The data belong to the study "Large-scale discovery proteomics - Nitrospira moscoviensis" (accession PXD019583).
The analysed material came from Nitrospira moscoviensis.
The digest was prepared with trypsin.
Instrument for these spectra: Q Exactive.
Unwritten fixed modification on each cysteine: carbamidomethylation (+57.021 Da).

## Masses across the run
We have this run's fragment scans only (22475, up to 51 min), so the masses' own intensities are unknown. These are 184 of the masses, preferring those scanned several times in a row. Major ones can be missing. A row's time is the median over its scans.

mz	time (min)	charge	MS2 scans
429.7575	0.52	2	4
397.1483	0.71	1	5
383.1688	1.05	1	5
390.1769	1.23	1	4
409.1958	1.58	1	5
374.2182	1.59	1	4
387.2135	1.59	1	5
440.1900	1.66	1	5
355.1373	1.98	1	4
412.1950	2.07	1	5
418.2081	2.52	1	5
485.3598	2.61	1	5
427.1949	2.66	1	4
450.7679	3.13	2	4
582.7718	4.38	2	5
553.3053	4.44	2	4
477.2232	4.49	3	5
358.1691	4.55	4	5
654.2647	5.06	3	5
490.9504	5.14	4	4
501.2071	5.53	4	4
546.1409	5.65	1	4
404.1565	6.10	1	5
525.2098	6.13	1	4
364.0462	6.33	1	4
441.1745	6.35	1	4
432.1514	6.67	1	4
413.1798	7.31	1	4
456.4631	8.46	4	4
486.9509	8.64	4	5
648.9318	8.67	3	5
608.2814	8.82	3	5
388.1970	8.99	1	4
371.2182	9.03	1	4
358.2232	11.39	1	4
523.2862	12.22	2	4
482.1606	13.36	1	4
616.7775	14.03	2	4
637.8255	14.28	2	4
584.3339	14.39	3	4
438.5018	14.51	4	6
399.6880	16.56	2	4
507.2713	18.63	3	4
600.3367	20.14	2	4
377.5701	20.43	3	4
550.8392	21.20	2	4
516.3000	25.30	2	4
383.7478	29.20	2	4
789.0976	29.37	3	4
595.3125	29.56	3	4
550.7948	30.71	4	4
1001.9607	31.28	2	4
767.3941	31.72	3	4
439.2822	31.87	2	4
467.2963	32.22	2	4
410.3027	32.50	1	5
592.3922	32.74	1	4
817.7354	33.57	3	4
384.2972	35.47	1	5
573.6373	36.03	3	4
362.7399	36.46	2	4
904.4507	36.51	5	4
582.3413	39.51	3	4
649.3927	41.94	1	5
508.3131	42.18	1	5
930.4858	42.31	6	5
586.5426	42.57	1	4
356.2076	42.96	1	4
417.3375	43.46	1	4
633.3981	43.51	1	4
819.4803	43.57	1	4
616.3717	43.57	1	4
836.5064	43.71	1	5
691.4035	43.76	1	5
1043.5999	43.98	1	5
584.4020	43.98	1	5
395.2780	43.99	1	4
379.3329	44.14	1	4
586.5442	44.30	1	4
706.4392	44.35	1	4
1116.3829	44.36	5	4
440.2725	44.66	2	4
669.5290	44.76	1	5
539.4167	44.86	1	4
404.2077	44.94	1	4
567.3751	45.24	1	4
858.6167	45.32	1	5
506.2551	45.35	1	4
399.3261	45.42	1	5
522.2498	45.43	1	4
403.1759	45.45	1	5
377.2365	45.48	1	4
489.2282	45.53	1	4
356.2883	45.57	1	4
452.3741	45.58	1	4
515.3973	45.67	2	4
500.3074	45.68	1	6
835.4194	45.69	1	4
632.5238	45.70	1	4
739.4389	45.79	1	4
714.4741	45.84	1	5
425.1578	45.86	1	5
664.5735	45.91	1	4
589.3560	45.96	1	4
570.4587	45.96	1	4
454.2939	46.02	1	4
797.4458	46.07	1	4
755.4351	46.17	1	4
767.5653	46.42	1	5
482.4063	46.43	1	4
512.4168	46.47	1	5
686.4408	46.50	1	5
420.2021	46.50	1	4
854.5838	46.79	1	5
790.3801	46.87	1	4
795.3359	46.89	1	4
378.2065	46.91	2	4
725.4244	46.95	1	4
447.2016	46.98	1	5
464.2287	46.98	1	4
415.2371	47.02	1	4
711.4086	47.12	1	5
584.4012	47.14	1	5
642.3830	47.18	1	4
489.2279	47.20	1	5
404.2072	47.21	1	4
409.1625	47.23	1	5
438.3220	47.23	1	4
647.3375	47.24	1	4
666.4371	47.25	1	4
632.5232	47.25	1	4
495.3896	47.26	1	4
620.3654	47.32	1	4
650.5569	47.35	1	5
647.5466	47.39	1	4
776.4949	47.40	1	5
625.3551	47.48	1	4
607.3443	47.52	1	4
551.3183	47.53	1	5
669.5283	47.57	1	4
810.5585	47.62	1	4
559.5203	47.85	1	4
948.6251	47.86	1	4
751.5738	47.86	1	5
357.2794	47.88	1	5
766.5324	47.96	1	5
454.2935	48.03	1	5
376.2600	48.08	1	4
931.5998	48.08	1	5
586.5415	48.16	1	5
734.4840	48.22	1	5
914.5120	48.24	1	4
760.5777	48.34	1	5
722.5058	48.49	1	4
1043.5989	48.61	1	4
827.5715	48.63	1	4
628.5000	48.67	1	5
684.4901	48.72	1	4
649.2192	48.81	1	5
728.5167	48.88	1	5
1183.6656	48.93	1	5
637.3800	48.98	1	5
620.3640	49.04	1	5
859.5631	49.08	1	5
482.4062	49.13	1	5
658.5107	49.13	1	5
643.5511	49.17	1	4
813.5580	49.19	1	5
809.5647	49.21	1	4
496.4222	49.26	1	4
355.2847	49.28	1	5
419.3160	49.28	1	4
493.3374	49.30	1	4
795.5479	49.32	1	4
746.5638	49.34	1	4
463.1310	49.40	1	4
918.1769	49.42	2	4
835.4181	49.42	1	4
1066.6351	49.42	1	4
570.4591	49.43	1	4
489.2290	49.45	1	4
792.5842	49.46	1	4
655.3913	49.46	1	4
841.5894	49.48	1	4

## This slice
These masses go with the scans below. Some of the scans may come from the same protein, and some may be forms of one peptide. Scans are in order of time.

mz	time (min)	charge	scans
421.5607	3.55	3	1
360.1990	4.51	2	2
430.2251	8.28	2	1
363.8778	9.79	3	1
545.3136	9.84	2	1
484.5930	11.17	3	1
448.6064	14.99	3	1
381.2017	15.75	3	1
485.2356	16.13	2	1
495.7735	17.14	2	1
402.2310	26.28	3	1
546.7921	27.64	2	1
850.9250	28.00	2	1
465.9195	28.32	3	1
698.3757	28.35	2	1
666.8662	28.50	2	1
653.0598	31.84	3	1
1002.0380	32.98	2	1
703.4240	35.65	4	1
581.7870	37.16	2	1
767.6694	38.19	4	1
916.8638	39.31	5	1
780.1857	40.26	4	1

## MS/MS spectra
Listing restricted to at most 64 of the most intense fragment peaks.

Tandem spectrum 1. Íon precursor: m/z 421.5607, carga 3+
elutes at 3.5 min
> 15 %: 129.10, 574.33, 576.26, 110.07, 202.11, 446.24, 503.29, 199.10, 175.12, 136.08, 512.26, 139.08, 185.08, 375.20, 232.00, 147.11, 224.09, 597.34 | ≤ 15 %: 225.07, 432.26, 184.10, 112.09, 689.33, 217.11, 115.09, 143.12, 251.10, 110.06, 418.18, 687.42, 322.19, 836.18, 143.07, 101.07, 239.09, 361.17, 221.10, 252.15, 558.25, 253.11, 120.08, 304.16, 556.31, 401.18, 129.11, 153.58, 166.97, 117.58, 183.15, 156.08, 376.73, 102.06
Suggested sequence: RGM[Oxidation]GTGLAAERK (very strong, 99%)
What each peak is: 102.06 immonium E | 112.09 immonium R-NH3 | 129.10 y1-H2O | 129.11 a1 | 147.11 y1 | 252.15 y4(2+) | 361.17 b3 | 418.18 b4 | 432.26 y3 | 503.29 y4 | 512.26 b6-CH4SO | 556.31 y5-H2O | 558.25 b6-H2O | 574.33 y5 | 576.26 b6 | 687.42 y6 | 689.33 b7

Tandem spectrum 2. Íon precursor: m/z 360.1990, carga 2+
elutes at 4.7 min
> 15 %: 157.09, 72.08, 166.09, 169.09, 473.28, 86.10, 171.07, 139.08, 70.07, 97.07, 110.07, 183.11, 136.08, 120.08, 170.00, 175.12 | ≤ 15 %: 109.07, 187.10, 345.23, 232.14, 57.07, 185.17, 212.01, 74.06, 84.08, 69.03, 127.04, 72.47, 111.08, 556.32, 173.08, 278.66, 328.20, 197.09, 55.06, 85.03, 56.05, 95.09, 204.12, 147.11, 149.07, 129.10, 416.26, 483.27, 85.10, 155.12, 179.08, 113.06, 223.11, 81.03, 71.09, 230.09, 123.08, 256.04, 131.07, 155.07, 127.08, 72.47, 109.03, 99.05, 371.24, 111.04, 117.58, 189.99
Suggested sequence: VM[Oxidation]GALGR (very strong, 99%)
What each peak is: 72.08 immonium V | 86.10 immonium L/I | 175.12 y1 | 183.11 b2-CH4SO | 232.14 y2 | 328.20 y3-NH3 | 345.23 y3 | 416.26 y4 | 473.28 y5 | 556.32 y6-CH4SO

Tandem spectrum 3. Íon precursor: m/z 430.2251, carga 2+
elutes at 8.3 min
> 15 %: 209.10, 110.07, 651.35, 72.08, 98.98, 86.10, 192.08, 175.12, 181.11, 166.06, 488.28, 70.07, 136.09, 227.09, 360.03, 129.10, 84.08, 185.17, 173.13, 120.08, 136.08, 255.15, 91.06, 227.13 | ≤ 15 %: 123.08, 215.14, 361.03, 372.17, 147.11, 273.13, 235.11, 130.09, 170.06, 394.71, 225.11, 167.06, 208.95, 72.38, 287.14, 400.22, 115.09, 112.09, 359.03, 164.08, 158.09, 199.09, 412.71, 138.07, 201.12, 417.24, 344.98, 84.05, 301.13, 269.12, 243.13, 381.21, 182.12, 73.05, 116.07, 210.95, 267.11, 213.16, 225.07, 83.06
Suggested sequence: AHYALER (very strong, 99%)
What each peak is: 84.05 immonium E-H2O | 86.10 immonium L/I | 110.07 immonium H | 112.09 immonium R-NH3 | 136.08 immonium Y | 158.09 y1-NH3 | 175.12 y1 | 181.11 a2 | 209.10 b2 | 215.14 internal-LE-CO | 235.11 internal-YA | 243.13 internal-LE | 273.13 internal-HY-CO | 287.14 y2-NH3 | 301.13 internal-HY | 372.17 b3 | 394.71 y6(2+) | 400.22 y3-NH3 | 417.24 y3 | 488.28 y4 | 651.35 y5

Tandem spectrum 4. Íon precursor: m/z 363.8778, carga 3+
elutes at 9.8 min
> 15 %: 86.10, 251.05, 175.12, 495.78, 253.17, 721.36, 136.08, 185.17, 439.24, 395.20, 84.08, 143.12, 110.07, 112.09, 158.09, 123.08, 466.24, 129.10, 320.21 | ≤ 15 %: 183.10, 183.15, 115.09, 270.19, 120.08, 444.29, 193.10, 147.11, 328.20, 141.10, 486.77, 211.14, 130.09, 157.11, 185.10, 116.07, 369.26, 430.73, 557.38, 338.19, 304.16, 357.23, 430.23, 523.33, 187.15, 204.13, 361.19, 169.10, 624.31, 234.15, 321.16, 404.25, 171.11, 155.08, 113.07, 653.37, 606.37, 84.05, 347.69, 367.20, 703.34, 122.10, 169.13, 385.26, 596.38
Suggested sequence: VIRPGTAGYR (very strong, 99%)
What each peak is: 86.10 immonium L/I | 112.09 immonium R-NH3 | 136.08 immonium Y | 155.08 internal-PG | 157.11 y1-H2O | 158.09 y1-NH3 | 175.12 y1 | 185.17 a2 | 253.17 b5-H2O(2+) | 270.19 internal-IR | 321.16 y2-NH3 | 338.19 y2 | 361.19 y7(2+) | 369.26 b3 | 395.20 y3 | 430.23 y8-H2O(2+) | 430.73 y8-NH3(2+) | 439.24 y8(2+) | 466.24 y4 | 486.77 y9-H2O(2+) | 495.78 y9(2+) | 523.33 b5 | 606.37 b6-H2O | 624.31 y6 | 721.36 y7

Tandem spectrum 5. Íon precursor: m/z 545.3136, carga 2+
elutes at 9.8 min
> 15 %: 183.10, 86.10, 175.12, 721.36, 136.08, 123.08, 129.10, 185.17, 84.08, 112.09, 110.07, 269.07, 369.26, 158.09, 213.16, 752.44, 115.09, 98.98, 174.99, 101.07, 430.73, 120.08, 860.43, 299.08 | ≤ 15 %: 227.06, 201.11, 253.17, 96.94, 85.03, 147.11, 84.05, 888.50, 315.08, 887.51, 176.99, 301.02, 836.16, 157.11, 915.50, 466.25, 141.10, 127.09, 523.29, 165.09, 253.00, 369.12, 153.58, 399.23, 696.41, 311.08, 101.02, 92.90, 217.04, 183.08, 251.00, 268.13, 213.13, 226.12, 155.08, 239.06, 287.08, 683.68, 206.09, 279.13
The same neutral mass as scan 4, in a different charge state and at about the same time. Shared peaks include scan 4's b3, y1 and y7.
Suggested sequence: VIRPGTAGYR (strong, 90%)
What each peak is: 86.10 immonium L/I | 112.09 immonium R-NH3 | 136.08 immonium Y | 157.11 y1-H2O | 158.09 y1-NH3 | 175.12 y1 | 185.17 a2 | 213.16 b2 | 253.17 b5-H2O(2+) | 369.26 b3 | 430.73 y8-NH3(2+) | 721.36 y7 | 752.44 b8 | 860.43 y8-NH3 | 887.51 a9 | 915.50 b9

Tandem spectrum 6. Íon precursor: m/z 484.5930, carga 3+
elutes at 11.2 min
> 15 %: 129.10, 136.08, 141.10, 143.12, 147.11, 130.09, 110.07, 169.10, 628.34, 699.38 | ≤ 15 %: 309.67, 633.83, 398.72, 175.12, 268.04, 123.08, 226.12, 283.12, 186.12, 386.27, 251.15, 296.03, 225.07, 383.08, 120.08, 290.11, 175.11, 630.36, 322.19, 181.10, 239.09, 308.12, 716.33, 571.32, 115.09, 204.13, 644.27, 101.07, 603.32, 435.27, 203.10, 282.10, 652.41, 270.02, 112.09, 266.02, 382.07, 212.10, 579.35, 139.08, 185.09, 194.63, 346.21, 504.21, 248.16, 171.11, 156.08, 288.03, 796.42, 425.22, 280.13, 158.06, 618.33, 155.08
Suggested sequence: GKGSYLIDTEGRR (strong, 90%)
What each peak is: 112.09 immonium R-NH3 | 136.08 immonium Y | 169.10 b2-NH3 | 175.12 y1 | 186.12 b2 | 194.63 y3(2+) | 226.12 b3-NH3 | 290.11 internal-GSY-H2O | 308.12 internal-GSY | 309.67 y5(2+) | 618.33 y5 | 633.83 y11(2+) | 716.33 y6-NH3

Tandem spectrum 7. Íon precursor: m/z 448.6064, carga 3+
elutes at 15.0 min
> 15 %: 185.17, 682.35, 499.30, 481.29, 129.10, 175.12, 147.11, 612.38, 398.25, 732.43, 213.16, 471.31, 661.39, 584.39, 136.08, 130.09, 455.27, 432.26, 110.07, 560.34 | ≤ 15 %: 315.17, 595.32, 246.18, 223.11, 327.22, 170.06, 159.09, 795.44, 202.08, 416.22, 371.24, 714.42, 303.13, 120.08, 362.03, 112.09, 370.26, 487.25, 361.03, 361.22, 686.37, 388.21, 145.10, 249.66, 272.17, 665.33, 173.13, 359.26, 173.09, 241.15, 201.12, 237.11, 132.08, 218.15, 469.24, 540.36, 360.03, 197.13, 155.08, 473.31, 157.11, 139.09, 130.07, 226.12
Suggested sequence: RVAATIATSNLVK (very strong, 99%)
What each peak is: 112.09 immonium R-NH3 | 129.10 y1-H2O | 130.09 y1-NH3 | 147.11 y1 | 241.15 b5-H2O(2+) | 246.18 y2 | 303.13 internal-TSN | 315.17 internal-SNL | 327.22 b3 | 359.26 y3 | 370.26 a4 | 398.25 b4 | 416.22 internal-TSNL | 471.31 a5 | 473.31 y4 | 481.29 b5-H2O | 499.30 b5 | 560.34 y5 | 584.39 a6 | 612.38 b6 | 661.39 y6 | 714.42 y7-H2O | 732.43 y7
Likely interfering peptide: VLSYASVR, charge 2, m/z 447.76; its peaks: 175.12 y1 | 213.16 b2 | 361.22 y3 | 432.26 y4 | 595.32 y5 | 682.35 y6 | 795.44 y7

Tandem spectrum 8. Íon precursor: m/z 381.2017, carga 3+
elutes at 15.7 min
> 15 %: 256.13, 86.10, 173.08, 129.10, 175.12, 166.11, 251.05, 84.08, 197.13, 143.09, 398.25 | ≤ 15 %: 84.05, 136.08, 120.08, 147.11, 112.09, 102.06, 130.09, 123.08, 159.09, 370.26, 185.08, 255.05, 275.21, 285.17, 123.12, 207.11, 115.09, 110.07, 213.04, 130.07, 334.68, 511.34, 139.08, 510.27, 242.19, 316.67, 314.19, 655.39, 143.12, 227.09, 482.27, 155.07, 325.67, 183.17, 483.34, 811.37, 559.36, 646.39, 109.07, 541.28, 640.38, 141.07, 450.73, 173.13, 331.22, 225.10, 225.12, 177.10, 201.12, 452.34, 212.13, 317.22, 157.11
Suggested sequence: [Gln->pyro-Glu]-QLREWDRR (strong, 90%)
What each peak is: 84.05 a1 | 86.10 immonium L/I | 102.06 immonium E | 112.09 immonium R-NH3 | 157.11 y1-H2O | 159.09 immonium W | 166.11 y2(2+) | 175.12 y1 | 197.13 a2 | 207.11 b2-H2O | 225.12 b2 | 314.19 y2-NH3 | 316.67 y4(2+) | 331.22 y2 | 450.73 y6-NH3(2+) | 482.27 a4 | 510.27 b4 | 811.37 b6

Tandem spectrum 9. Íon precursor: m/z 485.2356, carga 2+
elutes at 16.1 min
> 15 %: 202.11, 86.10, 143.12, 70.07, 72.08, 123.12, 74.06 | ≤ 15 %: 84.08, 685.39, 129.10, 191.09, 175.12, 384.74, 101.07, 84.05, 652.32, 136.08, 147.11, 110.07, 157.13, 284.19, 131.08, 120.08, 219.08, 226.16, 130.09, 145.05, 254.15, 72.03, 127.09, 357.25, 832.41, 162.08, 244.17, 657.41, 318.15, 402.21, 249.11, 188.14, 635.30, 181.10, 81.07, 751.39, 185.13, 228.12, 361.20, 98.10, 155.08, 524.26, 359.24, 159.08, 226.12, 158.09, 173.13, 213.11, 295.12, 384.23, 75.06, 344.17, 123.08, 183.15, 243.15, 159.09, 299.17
Suggested sequence: M[Oxidation]AVQYWR (very strong, 99%)
What each peak is: 72.08 immonium V | 84.05 immonium Q-NH3 | 101.07 immonium Q | 136.08 immonium Y | 155.08 b2-CH4SO | 158.09 y1-NH3 | 159.09 immonium W | 175.12 y1 | 191.09 a2 | 219.08 b2 | 254.15 b3-CH4SO | 318.15 b3 | 344.17 y2-NH3 | 361.20 y2 | 524.26 y3 | 635.30 y4-NH3 | 652.32 y4 | 751.39 y5

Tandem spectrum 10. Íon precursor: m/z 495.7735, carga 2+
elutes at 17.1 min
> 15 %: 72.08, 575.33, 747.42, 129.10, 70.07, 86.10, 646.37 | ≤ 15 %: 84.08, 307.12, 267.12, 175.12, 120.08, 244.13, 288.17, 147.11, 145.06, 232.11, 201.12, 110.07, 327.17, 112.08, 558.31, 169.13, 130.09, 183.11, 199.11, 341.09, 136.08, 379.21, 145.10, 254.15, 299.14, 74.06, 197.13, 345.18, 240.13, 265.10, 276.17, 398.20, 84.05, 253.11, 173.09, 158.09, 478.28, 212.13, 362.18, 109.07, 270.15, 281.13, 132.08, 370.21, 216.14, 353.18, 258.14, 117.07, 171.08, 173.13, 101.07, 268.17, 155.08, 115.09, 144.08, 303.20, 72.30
Suggested sequence: SGVTAPVGFR (very strong, 99%)
What each peak is: 70.07 immonium P | 72.08 immonium V | 74.06 immonium T | 117.07 a2 | 120.08 immonium F | 145.06 b2 | 145.10 internal-TA-CO | 155.08 internal-TA-H2O | 158.09 y1-NH3 | 169.13 internal-PV-CO | 173.09 internal-TA | 173.13 internal-VT-CO | 175.12 y1 | 183.11 internal-VT-H2O | 197.13 internal-PV | 201.12 internal-VT | 216.14 a3 | 240.13 internal-GVT-H2O | 244.13 b3 | 254.15 internal-PVG | 258.14 internal-GVT | 268.17 internal-APV | 270.15 internal-TAP | 288.17 y5(2+) | 327.17 b4-H2O | 345.18 b4 | 362.18 y3-NH3 | 379.21 y3 | 398.20 b5-H2O | 478.28 y4 | 558.31 y5-NH3 | 575.33 y5 | 646.37 y6 | 747.42 y7

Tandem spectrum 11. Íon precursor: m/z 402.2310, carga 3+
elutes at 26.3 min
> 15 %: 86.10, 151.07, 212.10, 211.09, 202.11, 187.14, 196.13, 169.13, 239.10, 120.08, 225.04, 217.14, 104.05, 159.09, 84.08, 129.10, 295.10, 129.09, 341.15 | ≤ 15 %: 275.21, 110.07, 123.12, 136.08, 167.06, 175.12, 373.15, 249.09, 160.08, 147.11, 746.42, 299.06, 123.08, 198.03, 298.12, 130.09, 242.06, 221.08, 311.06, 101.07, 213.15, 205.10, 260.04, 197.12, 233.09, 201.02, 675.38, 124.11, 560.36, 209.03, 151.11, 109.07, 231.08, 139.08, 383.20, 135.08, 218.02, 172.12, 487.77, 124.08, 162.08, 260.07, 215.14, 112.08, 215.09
Suggested sequence: IMTLADWVKK (strong, 95%)
What each peak is: 84.08 immonium K-NH3 | 86.10 immonium L/I | 104.05 immonium M | 129.10 y1-H2O | 130.09 y1-NH3 | 147.11 y1 | 159.09 immonium W | 217.14 a2 | 275.21 y2 | 373.15 internal-ADW | 560.36 y4 | 675.38 y5 | 746.42 y6

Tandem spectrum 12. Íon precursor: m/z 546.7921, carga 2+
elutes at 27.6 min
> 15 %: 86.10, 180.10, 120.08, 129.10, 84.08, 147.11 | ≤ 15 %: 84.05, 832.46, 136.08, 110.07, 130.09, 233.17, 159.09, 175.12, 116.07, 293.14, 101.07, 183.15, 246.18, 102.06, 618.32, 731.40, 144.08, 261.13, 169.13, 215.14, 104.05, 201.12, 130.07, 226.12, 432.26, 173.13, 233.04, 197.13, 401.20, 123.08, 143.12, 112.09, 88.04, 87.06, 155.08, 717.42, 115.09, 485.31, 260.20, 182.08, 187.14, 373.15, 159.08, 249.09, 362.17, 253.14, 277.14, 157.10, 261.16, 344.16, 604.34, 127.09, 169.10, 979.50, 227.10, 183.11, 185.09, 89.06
Suggested sequence: IM[Oxidation]TLADWVK (very strong, 99%)
What each peak is: 84.08 immonium K-NH3 | 86.10 immonium L/I | 88.04 immonium D | 104.05 immonium M | 129.10 y1-H2O | 130.09 y1-NH3 | 147.11 y1 | 159.09 immonium W | 197.13 b2-CH4SO | 246.18 y2 | 261.13 b2 | 344.16 b3-H2O | 362.17 b3 | 373.15 internal-ADW | 401.20 internal-TLAD | 432.26 y3 | 618.32 y5 | 731.40 y6 | 832.46 y7 | 979.50 y8

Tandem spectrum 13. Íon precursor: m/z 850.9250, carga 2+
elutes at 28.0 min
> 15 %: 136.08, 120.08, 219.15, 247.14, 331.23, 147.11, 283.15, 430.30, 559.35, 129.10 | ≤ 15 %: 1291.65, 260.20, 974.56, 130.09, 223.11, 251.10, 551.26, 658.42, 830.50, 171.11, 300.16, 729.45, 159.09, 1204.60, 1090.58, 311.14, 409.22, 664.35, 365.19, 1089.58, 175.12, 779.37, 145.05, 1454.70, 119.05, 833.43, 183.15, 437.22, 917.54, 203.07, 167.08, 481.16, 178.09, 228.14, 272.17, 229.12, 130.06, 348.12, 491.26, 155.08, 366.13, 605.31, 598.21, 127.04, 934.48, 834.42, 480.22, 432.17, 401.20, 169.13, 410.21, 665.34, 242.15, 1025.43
Suggested sequence: VFYSDDGSTAVEVALK (very strong, 99%)
What each peak is: 120.08 immonium F | 129.10 y1-H2O | 130.09 y1-NH3 | 136.08 immonium Y | 147.11 y1 | 171.11 internal-AV | 203.07 internal-SD | 219.15 a2 | 223.11 internal-YS-CO | 229.12 internal-VE | 247.14 b2 | 251.10 internal-YS | 260.20 y2 | 283.15 internal-FY-CO | 300.16 internal-AVE | 311.14 internal-FY | 331.23 y3 | 348.12 internal-YSD-H2O | 366.13 internal-YSD | 401.20 internal-TAVE | 410.21 b3 | 430.30 y4 | 481.16 internal-YSDD | 559.35 y5 | 658.42 y6 | 729.45 y7 | 830.50 y8 | 917.54 y9 | 974.56 y10 | 1025.43 b10-H2O | 1089.58 y11 | 1090.58 y11+i | 1204.60 y12 | 1291.65 y13 | 1454.70 y14

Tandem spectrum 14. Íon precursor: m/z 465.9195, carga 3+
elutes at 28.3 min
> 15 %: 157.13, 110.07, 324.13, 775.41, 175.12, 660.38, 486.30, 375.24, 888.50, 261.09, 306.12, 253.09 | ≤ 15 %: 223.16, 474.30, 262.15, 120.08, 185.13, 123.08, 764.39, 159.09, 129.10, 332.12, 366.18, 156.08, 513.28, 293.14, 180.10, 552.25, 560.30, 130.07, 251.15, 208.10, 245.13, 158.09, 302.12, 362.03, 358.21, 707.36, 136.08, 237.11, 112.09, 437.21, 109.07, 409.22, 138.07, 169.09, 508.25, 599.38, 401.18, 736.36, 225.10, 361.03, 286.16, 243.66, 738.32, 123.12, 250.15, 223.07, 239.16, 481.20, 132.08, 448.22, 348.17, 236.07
Suggested sequence: AIADHIDWVLSR (very strong, 99%)
What each peak is: 110.07 immonium H | 112.09 immonium R-NH3 | 157.13 a2 | 158.09 y1-NH3 | 159.09 immonium W | 175.12 y1 | 185.13 b2 | 223.16 internal-HI-CO | 225.10 internal-DH-CO | 245.13 y2-NH3 | 251.15 internal-HI | 253.09 internal-DH | 262.15 y2 | 286.16 internal-WV | 302.12 internal-DW | 324.13 internal-ADH | 358.21 y3-NH3 | 366.18 internal-DHI | 375.24 y3 | 401.18 internal-DWV | 437.21 internal-IADH | 474.30 y4 | 481.20 internal-DHID | 508.25 b5 | 513.28 y8(2+) | 660.38 y5 | 736.36 b7 | 775.41 y6 | 888.50 y7

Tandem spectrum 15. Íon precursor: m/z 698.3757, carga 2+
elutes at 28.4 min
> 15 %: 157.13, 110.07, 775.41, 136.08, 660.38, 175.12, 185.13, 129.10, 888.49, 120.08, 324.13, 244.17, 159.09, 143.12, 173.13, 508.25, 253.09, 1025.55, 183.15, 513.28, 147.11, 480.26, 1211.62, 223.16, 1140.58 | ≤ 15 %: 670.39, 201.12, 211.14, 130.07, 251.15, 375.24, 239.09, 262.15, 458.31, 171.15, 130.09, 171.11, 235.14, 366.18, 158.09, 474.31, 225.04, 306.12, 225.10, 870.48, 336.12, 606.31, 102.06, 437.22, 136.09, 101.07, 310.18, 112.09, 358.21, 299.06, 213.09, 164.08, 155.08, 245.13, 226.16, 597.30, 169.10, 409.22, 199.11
The same neutral mass as scan 14, at another charge and at about the same time. Recurring here: scan 14's y1, y2, y3, y4, y5, y6, y7 and y8(2+).
Suggested sequence: AIADHIDWVLSR (very strong, 99%)
What each peak is: 110.07 immonium H | 112.09 immonium R-NH3 | 157.13 a2 | 158.09 y1-NH3 | 159.09 immonium W | 173.13 internal-LS-CO | 175.12 y1 | 185.13 b2 | 201.12 internal-LS | 223.16 internal-HI-CO | 225.10 internal-DH-CO | 245.13 y2-NH3 | 251.15 internal-HI | 253.09 internal-DH | 262.15 y2 | 324.13 internal-ADH | 358.21 y3-NH3 | 366.18 internal-DHI | 375.24 y3 | 437.22 internal-IADH | 474.31 y4 | 480.26 a5 | 508.25 b5 | 513.28 y8(2+) | 597.30 y10-H2O(2+) | 606.31 y10(2+) | 660.38 y5 | 775.41 y6 | 888.49 y7 | 1025.55 y8 | 1140.58 y9 | 1211.62 y10

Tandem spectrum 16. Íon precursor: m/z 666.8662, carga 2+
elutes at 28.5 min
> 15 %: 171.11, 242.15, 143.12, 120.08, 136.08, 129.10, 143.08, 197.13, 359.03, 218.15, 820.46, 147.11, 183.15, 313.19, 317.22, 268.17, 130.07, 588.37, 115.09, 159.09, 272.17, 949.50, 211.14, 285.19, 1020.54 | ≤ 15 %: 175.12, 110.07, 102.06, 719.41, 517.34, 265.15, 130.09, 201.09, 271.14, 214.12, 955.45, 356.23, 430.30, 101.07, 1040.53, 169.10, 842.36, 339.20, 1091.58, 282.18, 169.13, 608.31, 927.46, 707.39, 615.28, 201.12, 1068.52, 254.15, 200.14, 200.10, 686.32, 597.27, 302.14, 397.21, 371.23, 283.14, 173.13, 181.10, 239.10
Suggested sequence: GLAAAETMASLVAK (very strong, 99%)
What each peak is: 102.06 immonium E | 115.09 internal-AA-CO | 129.10 y1-H2O | 130.09 y1-NH3 | 143.08 internal-AA | 143.12 a2 | 147.11 y1 | 171.11 b2 | 200.14 y2-H2O | 201.09 internal-AE | 201.12 y2-NH3 | 214.12 internal-AAA | 218.15 y2 | 242.15 b3 | 285.19 a4 | 302.14 internal-AET | 313.19 b4 | 317.22 y3 | 371.23 internal-ASLV | 430.30 y4 | 517.34 y5 | 588.37 y6 | 719.41 y7 | 820.46 y8 | 949.50 y9 | 1020.54 y10 | 1091.58 y11

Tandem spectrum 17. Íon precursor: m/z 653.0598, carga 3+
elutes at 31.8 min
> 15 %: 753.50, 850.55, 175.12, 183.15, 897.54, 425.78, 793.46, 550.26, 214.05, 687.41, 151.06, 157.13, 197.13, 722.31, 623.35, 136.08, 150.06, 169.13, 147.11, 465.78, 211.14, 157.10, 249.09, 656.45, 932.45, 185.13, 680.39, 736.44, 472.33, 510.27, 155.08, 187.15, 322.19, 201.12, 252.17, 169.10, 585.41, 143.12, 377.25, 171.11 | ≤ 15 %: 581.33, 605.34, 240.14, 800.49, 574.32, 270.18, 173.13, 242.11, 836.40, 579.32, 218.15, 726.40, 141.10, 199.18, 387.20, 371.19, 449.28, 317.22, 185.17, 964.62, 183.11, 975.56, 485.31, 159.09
Suggested sequence: IAHSTLLGLSNPPAILLAR (very strong, 99%)
What each peak is: 157.13 a2 | 175.12 y1 | 185.13 b2 | 322.19 b3 | 377.25 y7(2+) | 425.78 y8(2+) | 472.33 y4 | 510.27 b5 | 585.41 y5 | 605.34 b6-H2O | 623.35 b6 | 656.45 y6 | 736.44 b7 | 753.50 y7 | 793.46 b8 | 850.55 y8 | 975.56 b10-H2O

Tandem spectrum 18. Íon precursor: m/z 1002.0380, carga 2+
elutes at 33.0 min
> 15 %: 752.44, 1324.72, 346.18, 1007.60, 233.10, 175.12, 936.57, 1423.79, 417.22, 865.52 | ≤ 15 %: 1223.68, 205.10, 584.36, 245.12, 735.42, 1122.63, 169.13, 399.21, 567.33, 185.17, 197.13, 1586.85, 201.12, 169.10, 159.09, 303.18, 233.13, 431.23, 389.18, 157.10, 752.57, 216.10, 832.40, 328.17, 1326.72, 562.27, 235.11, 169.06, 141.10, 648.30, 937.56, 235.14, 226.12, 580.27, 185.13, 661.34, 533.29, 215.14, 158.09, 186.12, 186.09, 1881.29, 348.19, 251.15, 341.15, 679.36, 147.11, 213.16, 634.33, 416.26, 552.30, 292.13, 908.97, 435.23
Suggested sequence: TMLAYVTTDAAIPAPALQR (very strong, 99%)
What each peak is: 141.10 internal-PA-CO | 158.09 y1-NH3 | 169.10 internal-PA | 175.12 y1 | 185.13 internal-LA | 201.12 internal-VT | 205.10 a2 | 233.10 b2 | 235.11 internal-AY | 303.18 y2 | 328.17 b3-H2O | 346.18 b3 | 348.19 internal-LAY | 399.21 b4-H2O | 416.26 y3 | 417.22 b4 | 562.27 b5-H2O | 567.33 y5-NH3 | 580.27 b5 | 584.36 y5 | 661.34 b6-H2O | 679.36 b6 | 735.42 y7-NH3 | 752.44 y7 | 865.52 y8 | 936.57 y9 | 1007.60 y10 | 1122.63 y11 | 1223.68 y12 | 1324.72 y13 | 1423.79 y14 | 1586.85 y15

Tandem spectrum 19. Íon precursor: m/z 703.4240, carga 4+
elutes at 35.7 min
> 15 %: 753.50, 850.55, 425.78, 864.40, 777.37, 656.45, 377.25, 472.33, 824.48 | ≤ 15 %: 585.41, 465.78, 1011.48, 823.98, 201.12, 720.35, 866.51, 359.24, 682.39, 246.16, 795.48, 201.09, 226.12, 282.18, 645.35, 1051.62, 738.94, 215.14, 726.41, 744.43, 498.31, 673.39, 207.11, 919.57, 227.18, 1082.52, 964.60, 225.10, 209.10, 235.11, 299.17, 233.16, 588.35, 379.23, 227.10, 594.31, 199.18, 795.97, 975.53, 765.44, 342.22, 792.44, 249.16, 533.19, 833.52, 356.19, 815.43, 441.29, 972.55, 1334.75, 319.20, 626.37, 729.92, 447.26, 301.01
Compared with scan 17, the neutral mass is about 853.51 Da heavier. Recurring here: that scan's y4, y5, y6, y7, y7(2+), y8 and y8(2+).
Suggested sequence: ALKGQIDKIAHSTLLGLSNPPAILLAR (very strong, 99%)
What each peak is: 199.18 internal-LL-CO | 201.12 internal-LS | 209.10 internal-AH | 215.14 internal-TL | 225.10 internal-HS | 227.18 internal-LL | 246.16 y2 | 282.18 internal-PAI | 299.17 internal-GQI | 342.22 y3-NH3 | 359.24 y3 | 377.25 y7(2+) | 379.23 internal-PPAI | 425.78 y8(2+) | 472.33 y4 | 498.31 b5 | 585.41 y5 | 588.35 b11(2+) | 656.45 y6 | 673.39 b13-H2O(2+) | 682.39 b13(2+) | 726.41 b7 | 729.92 b14-H2O(2+) | 738.94 b14(2+) | 753.50 y7 | 795.48 b15(2+) | 823.98 b16(2+) | 824.48 b16(2+)+i | 833.52 y8-NH3 | 850.55 y8 | 964.60 y9 | 972.55 b19-NH3(2+) | 1051.62 y10

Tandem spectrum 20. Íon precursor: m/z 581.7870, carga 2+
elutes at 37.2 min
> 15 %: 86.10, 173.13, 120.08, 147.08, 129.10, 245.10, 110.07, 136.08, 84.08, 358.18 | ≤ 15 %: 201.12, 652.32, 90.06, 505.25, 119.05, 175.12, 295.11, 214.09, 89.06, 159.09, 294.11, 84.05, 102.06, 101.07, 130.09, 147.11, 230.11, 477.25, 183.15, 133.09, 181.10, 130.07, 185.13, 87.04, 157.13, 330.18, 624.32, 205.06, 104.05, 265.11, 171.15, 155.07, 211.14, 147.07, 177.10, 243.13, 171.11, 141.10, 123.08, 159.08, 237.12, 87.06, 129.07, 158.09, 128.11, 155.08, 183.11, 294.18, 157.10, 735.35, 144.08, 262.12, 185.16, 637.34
Suggested sequence: no confident match

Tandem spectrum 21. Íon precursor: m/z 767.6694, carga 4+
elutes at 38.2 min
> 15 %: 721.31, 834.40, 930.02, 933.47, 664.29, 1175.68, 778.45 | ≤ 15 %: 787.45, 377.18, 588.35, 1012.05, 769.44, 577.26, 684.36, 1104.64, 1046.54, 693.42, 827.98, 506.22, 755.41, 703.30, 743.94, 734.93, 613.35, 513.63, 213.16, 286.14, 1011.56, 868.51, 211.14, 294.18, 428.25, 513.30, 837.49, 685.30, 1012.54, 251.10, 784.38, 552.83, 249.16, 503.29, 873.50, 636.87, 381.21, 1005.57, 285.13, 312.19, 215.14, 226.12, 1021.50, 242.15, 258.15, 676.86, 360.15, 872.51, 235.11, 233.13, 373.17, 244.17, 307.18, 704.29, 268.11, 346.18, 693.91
Suggested sequence: KALDVEVLHVAPLTSVADYLVLGSAESDR (very strong, 99%)
What each peak is: 211.14 internal-PL | 213.16 internal-VL | 215.14 internal-LT | 258.15 internal-SVA | 286.14 internal-VAD | 294.18 internal-PLT-H2O | 312.19 internal-PLT | 360.15 y3-NH3 | 373.17 internal-SVAD | 377.18 y3 | 428.25 b4 | 503.29 b9(2+) | 506.22 y4 | 552.83 b10(2+) | 577.26 y5 | 588.35 b11(2+) | 636.87 b12(2+) | 664.29 y6 | 693.42 b13(2+) | 703.30 y7-H2O | 704.29 y7-NH3 | 721.31 y7 | 734.93 b14-H2O(2+) | 743.94 b14(2+) | 778.45 b15-H2O(2+) | 787.45 b15(2+) | 827.98 b16-H2O(2+) | 834.40 y8 | 868.51 b8 | 872.51 b17(2+) | 930.02 b18(2+) | 933.47 y9 | 1005.57 b9 | 1011.56 b19(2+) | 1046.54 y10 | 1104.64 b10 | 1175.68 b11

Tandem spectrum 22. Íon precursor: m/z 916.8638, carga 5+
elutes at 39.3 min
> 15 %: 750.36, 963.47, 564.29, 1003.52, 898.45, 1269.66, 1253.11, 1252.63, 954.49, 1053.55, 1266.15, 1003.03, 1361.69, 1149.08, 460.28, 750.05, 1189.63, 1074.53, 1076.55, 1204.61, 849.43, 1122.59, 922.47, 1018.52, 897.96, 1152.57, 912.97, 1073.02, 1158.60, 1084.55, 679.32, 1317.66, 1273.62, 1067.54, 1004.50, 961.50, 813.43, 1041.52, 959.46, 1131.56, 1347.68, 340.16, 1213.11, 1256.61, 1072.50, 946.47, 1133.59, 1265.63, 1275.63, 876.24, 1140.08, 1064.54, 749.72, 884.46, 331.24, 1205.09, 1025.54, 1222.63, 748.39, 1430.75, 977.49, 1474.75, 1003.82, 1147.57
Suggested sequence: LAQAEEQFREAIAIDEAYSEAHTYLGQILASQNRWDEAIK as its M+2 isotope (strong, 90%)
What each peak is: 331.24 y3 | 460.28 y4 | 748.39 y19(3+) | 898.45 y23(3+) | 912.97 y16-NH3(2+) | 1003.03 y17(2+) | 1053.55 y18(2+) | 1149.08 y20-NH3(2+) | 1213.11 y21-H2O(2+) | 1256.61 b11-NH3 | 1265.63 y22(2+) | 1266.15 y22(2+)+i | 1273.62 b11 | 1317.66 y11 | 1430.75 y12

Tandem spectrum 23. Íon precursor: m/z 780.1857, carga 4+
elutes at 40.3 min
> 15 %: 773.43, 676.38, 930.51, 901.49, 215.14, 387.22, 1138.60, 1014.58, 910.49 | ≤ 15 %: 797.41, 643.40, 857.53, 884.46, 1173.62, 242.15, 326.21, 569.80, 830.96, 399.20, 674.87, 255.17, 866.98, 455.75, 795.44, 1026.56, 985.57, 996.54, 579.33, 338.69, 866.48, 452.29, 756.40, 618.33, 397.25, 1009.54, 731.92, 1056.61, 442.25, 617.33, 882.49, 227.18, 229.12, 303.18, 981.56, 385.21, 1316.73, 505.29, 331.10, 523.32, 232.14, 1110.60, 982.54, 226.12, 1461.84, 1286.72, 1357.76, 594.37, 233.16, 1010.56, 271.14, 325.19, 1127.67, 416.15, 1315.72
Suggested sequence: HRDLAGFIVEPLIQAAAGMIIQPPGYLAR (very strong, 99%)
What each peak is: 226.12 internal-QP | 227.18 internal-LI | 229.12 internal-DL | 242.15 internal-IQ | 271.14 internal-QAA | 338.69 y6(2+) | 387.22 y7(2+) | 399.20 b7(2+) | 452.29 internal-PLIQ | 455.75 b8(2+) | 505.29 b9(2+) | 523.32 internal-PLIQA | 569.80 b10(2+) | 579.33 y5 | 594.37 internal-PLIQAA | 618.33 b11(2+) | 674.87 b12(2+) | 676.38 y6 | 756.40 y7-NH3 | 773.43 y7 | 795.44 b14(2+) | 797.41 b7 | 830.96 b15(2+) | 866.48 b16(2+) | 866.98 b16(2+)+i | 882.49 a8 | 884.46 y8-NH3 | 901.49 y8 | 910.49 b8 | 930.51 b18(2+) | 1014.58 y9 | 1127.67 y10 | 1138.60 b10 | 1315.72 y12 | 1316.73 y12+i | 1461.84 b13

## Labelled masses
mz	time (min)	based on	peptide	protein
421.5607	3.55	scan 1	RGM[Oxidation]GTGLAAERK	argJ
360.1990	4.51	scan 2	VM[Oxidation]GALGR	argJ
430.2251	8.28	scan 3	AHYALER	rsfS
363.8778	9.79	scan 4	VIRPGTAGYR	argJ
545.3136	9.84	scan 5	VIRPGTAGYR	argJ
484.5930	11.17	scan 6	GKGSYLIDTEGRR	bioA
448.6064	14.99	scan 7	RVAATIATSNLVK	argJ
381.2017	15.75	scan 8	[Gln->pyro-Glu]-QLREWDRR	bioA
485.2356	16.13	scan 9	M[Oxidation]AVQYWR	bioA
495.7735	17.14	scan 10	SGVTAPVGFR	argJ
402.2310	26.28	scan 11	IMTLADWVKK	porD
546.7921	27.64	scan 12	IM[Oxidation]TLADWVK	porD
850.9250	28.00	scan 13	VFYSDDGSTAVEVALK	bioA
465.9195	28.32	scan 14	AIADHIDWVLSR	rsfS
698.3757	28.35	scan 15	AIADHIDWVLSR	rsfS
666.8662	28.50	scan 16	GLAAAETMASLVAK	argJ
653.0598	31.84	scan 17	IAHSTLLGLSNPPAILLAR	bioA
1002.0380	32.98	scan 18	TMLAYVTTDAAIPAPALQR	argJ
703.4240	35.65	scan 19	ALKGQIDKIAHSTLLGLSNPPAILLAR	bioA
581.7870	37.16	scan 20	unlabelled	-
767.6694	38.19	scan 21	KALDVEVLHVAPLTSVADYLVLGSAESDR	rsfS
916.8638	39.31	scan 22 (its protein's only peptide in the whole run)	LAQAEEQFREAIAIDEAYSEAHTYLGQILASQNRWDEAIK as its M+2 isotope	Putative Type IV pilus biogenesis/stability protein PilW (A0A0K2GGJ3) (rests on one peptide)
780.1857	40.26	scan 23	HRDLAGFIVEPLIQAAAGMIIQPPGYLAR	bioA

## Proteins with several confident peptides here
- Scans 1, 2, 4, 5, 7, 10, 16 and 18: 7 peptides of Arginine biosynthesis bifunctional protein ArgJ (argJ, A0A0K2GBD1). These scans cover residues 6-15, 86-99, 187-205, 242-251, 294-306, 319-325 and 347-358 of its 401 residues.
- Scans 3, 14, 15 and 21: 3 peptides of Ribosomal silencing factor RsfS (rsfS, A0A0K2G977). These scans cover residues 11-39, 43-54 and 89-95 of its 131 residues.
- Scans 6, 8, 9, 13, 17, 19 and 23: 7 peptides of Adenosylmethionine-8-amino-7-oxononanoate aminotransferase (bioA, A0A0K2GFS8). These scans cover residues 9-16, 39-51, 74-100, 113-135 and 217-245 of its 455 residues.
- Scans 11 and 12: 2 peptides of Pyruvate:ferredoxin oxidoreductase delta subunit (PorD) (porD, A0A0K2G8I3). These scans cover residues 184-193 of its 210 residues.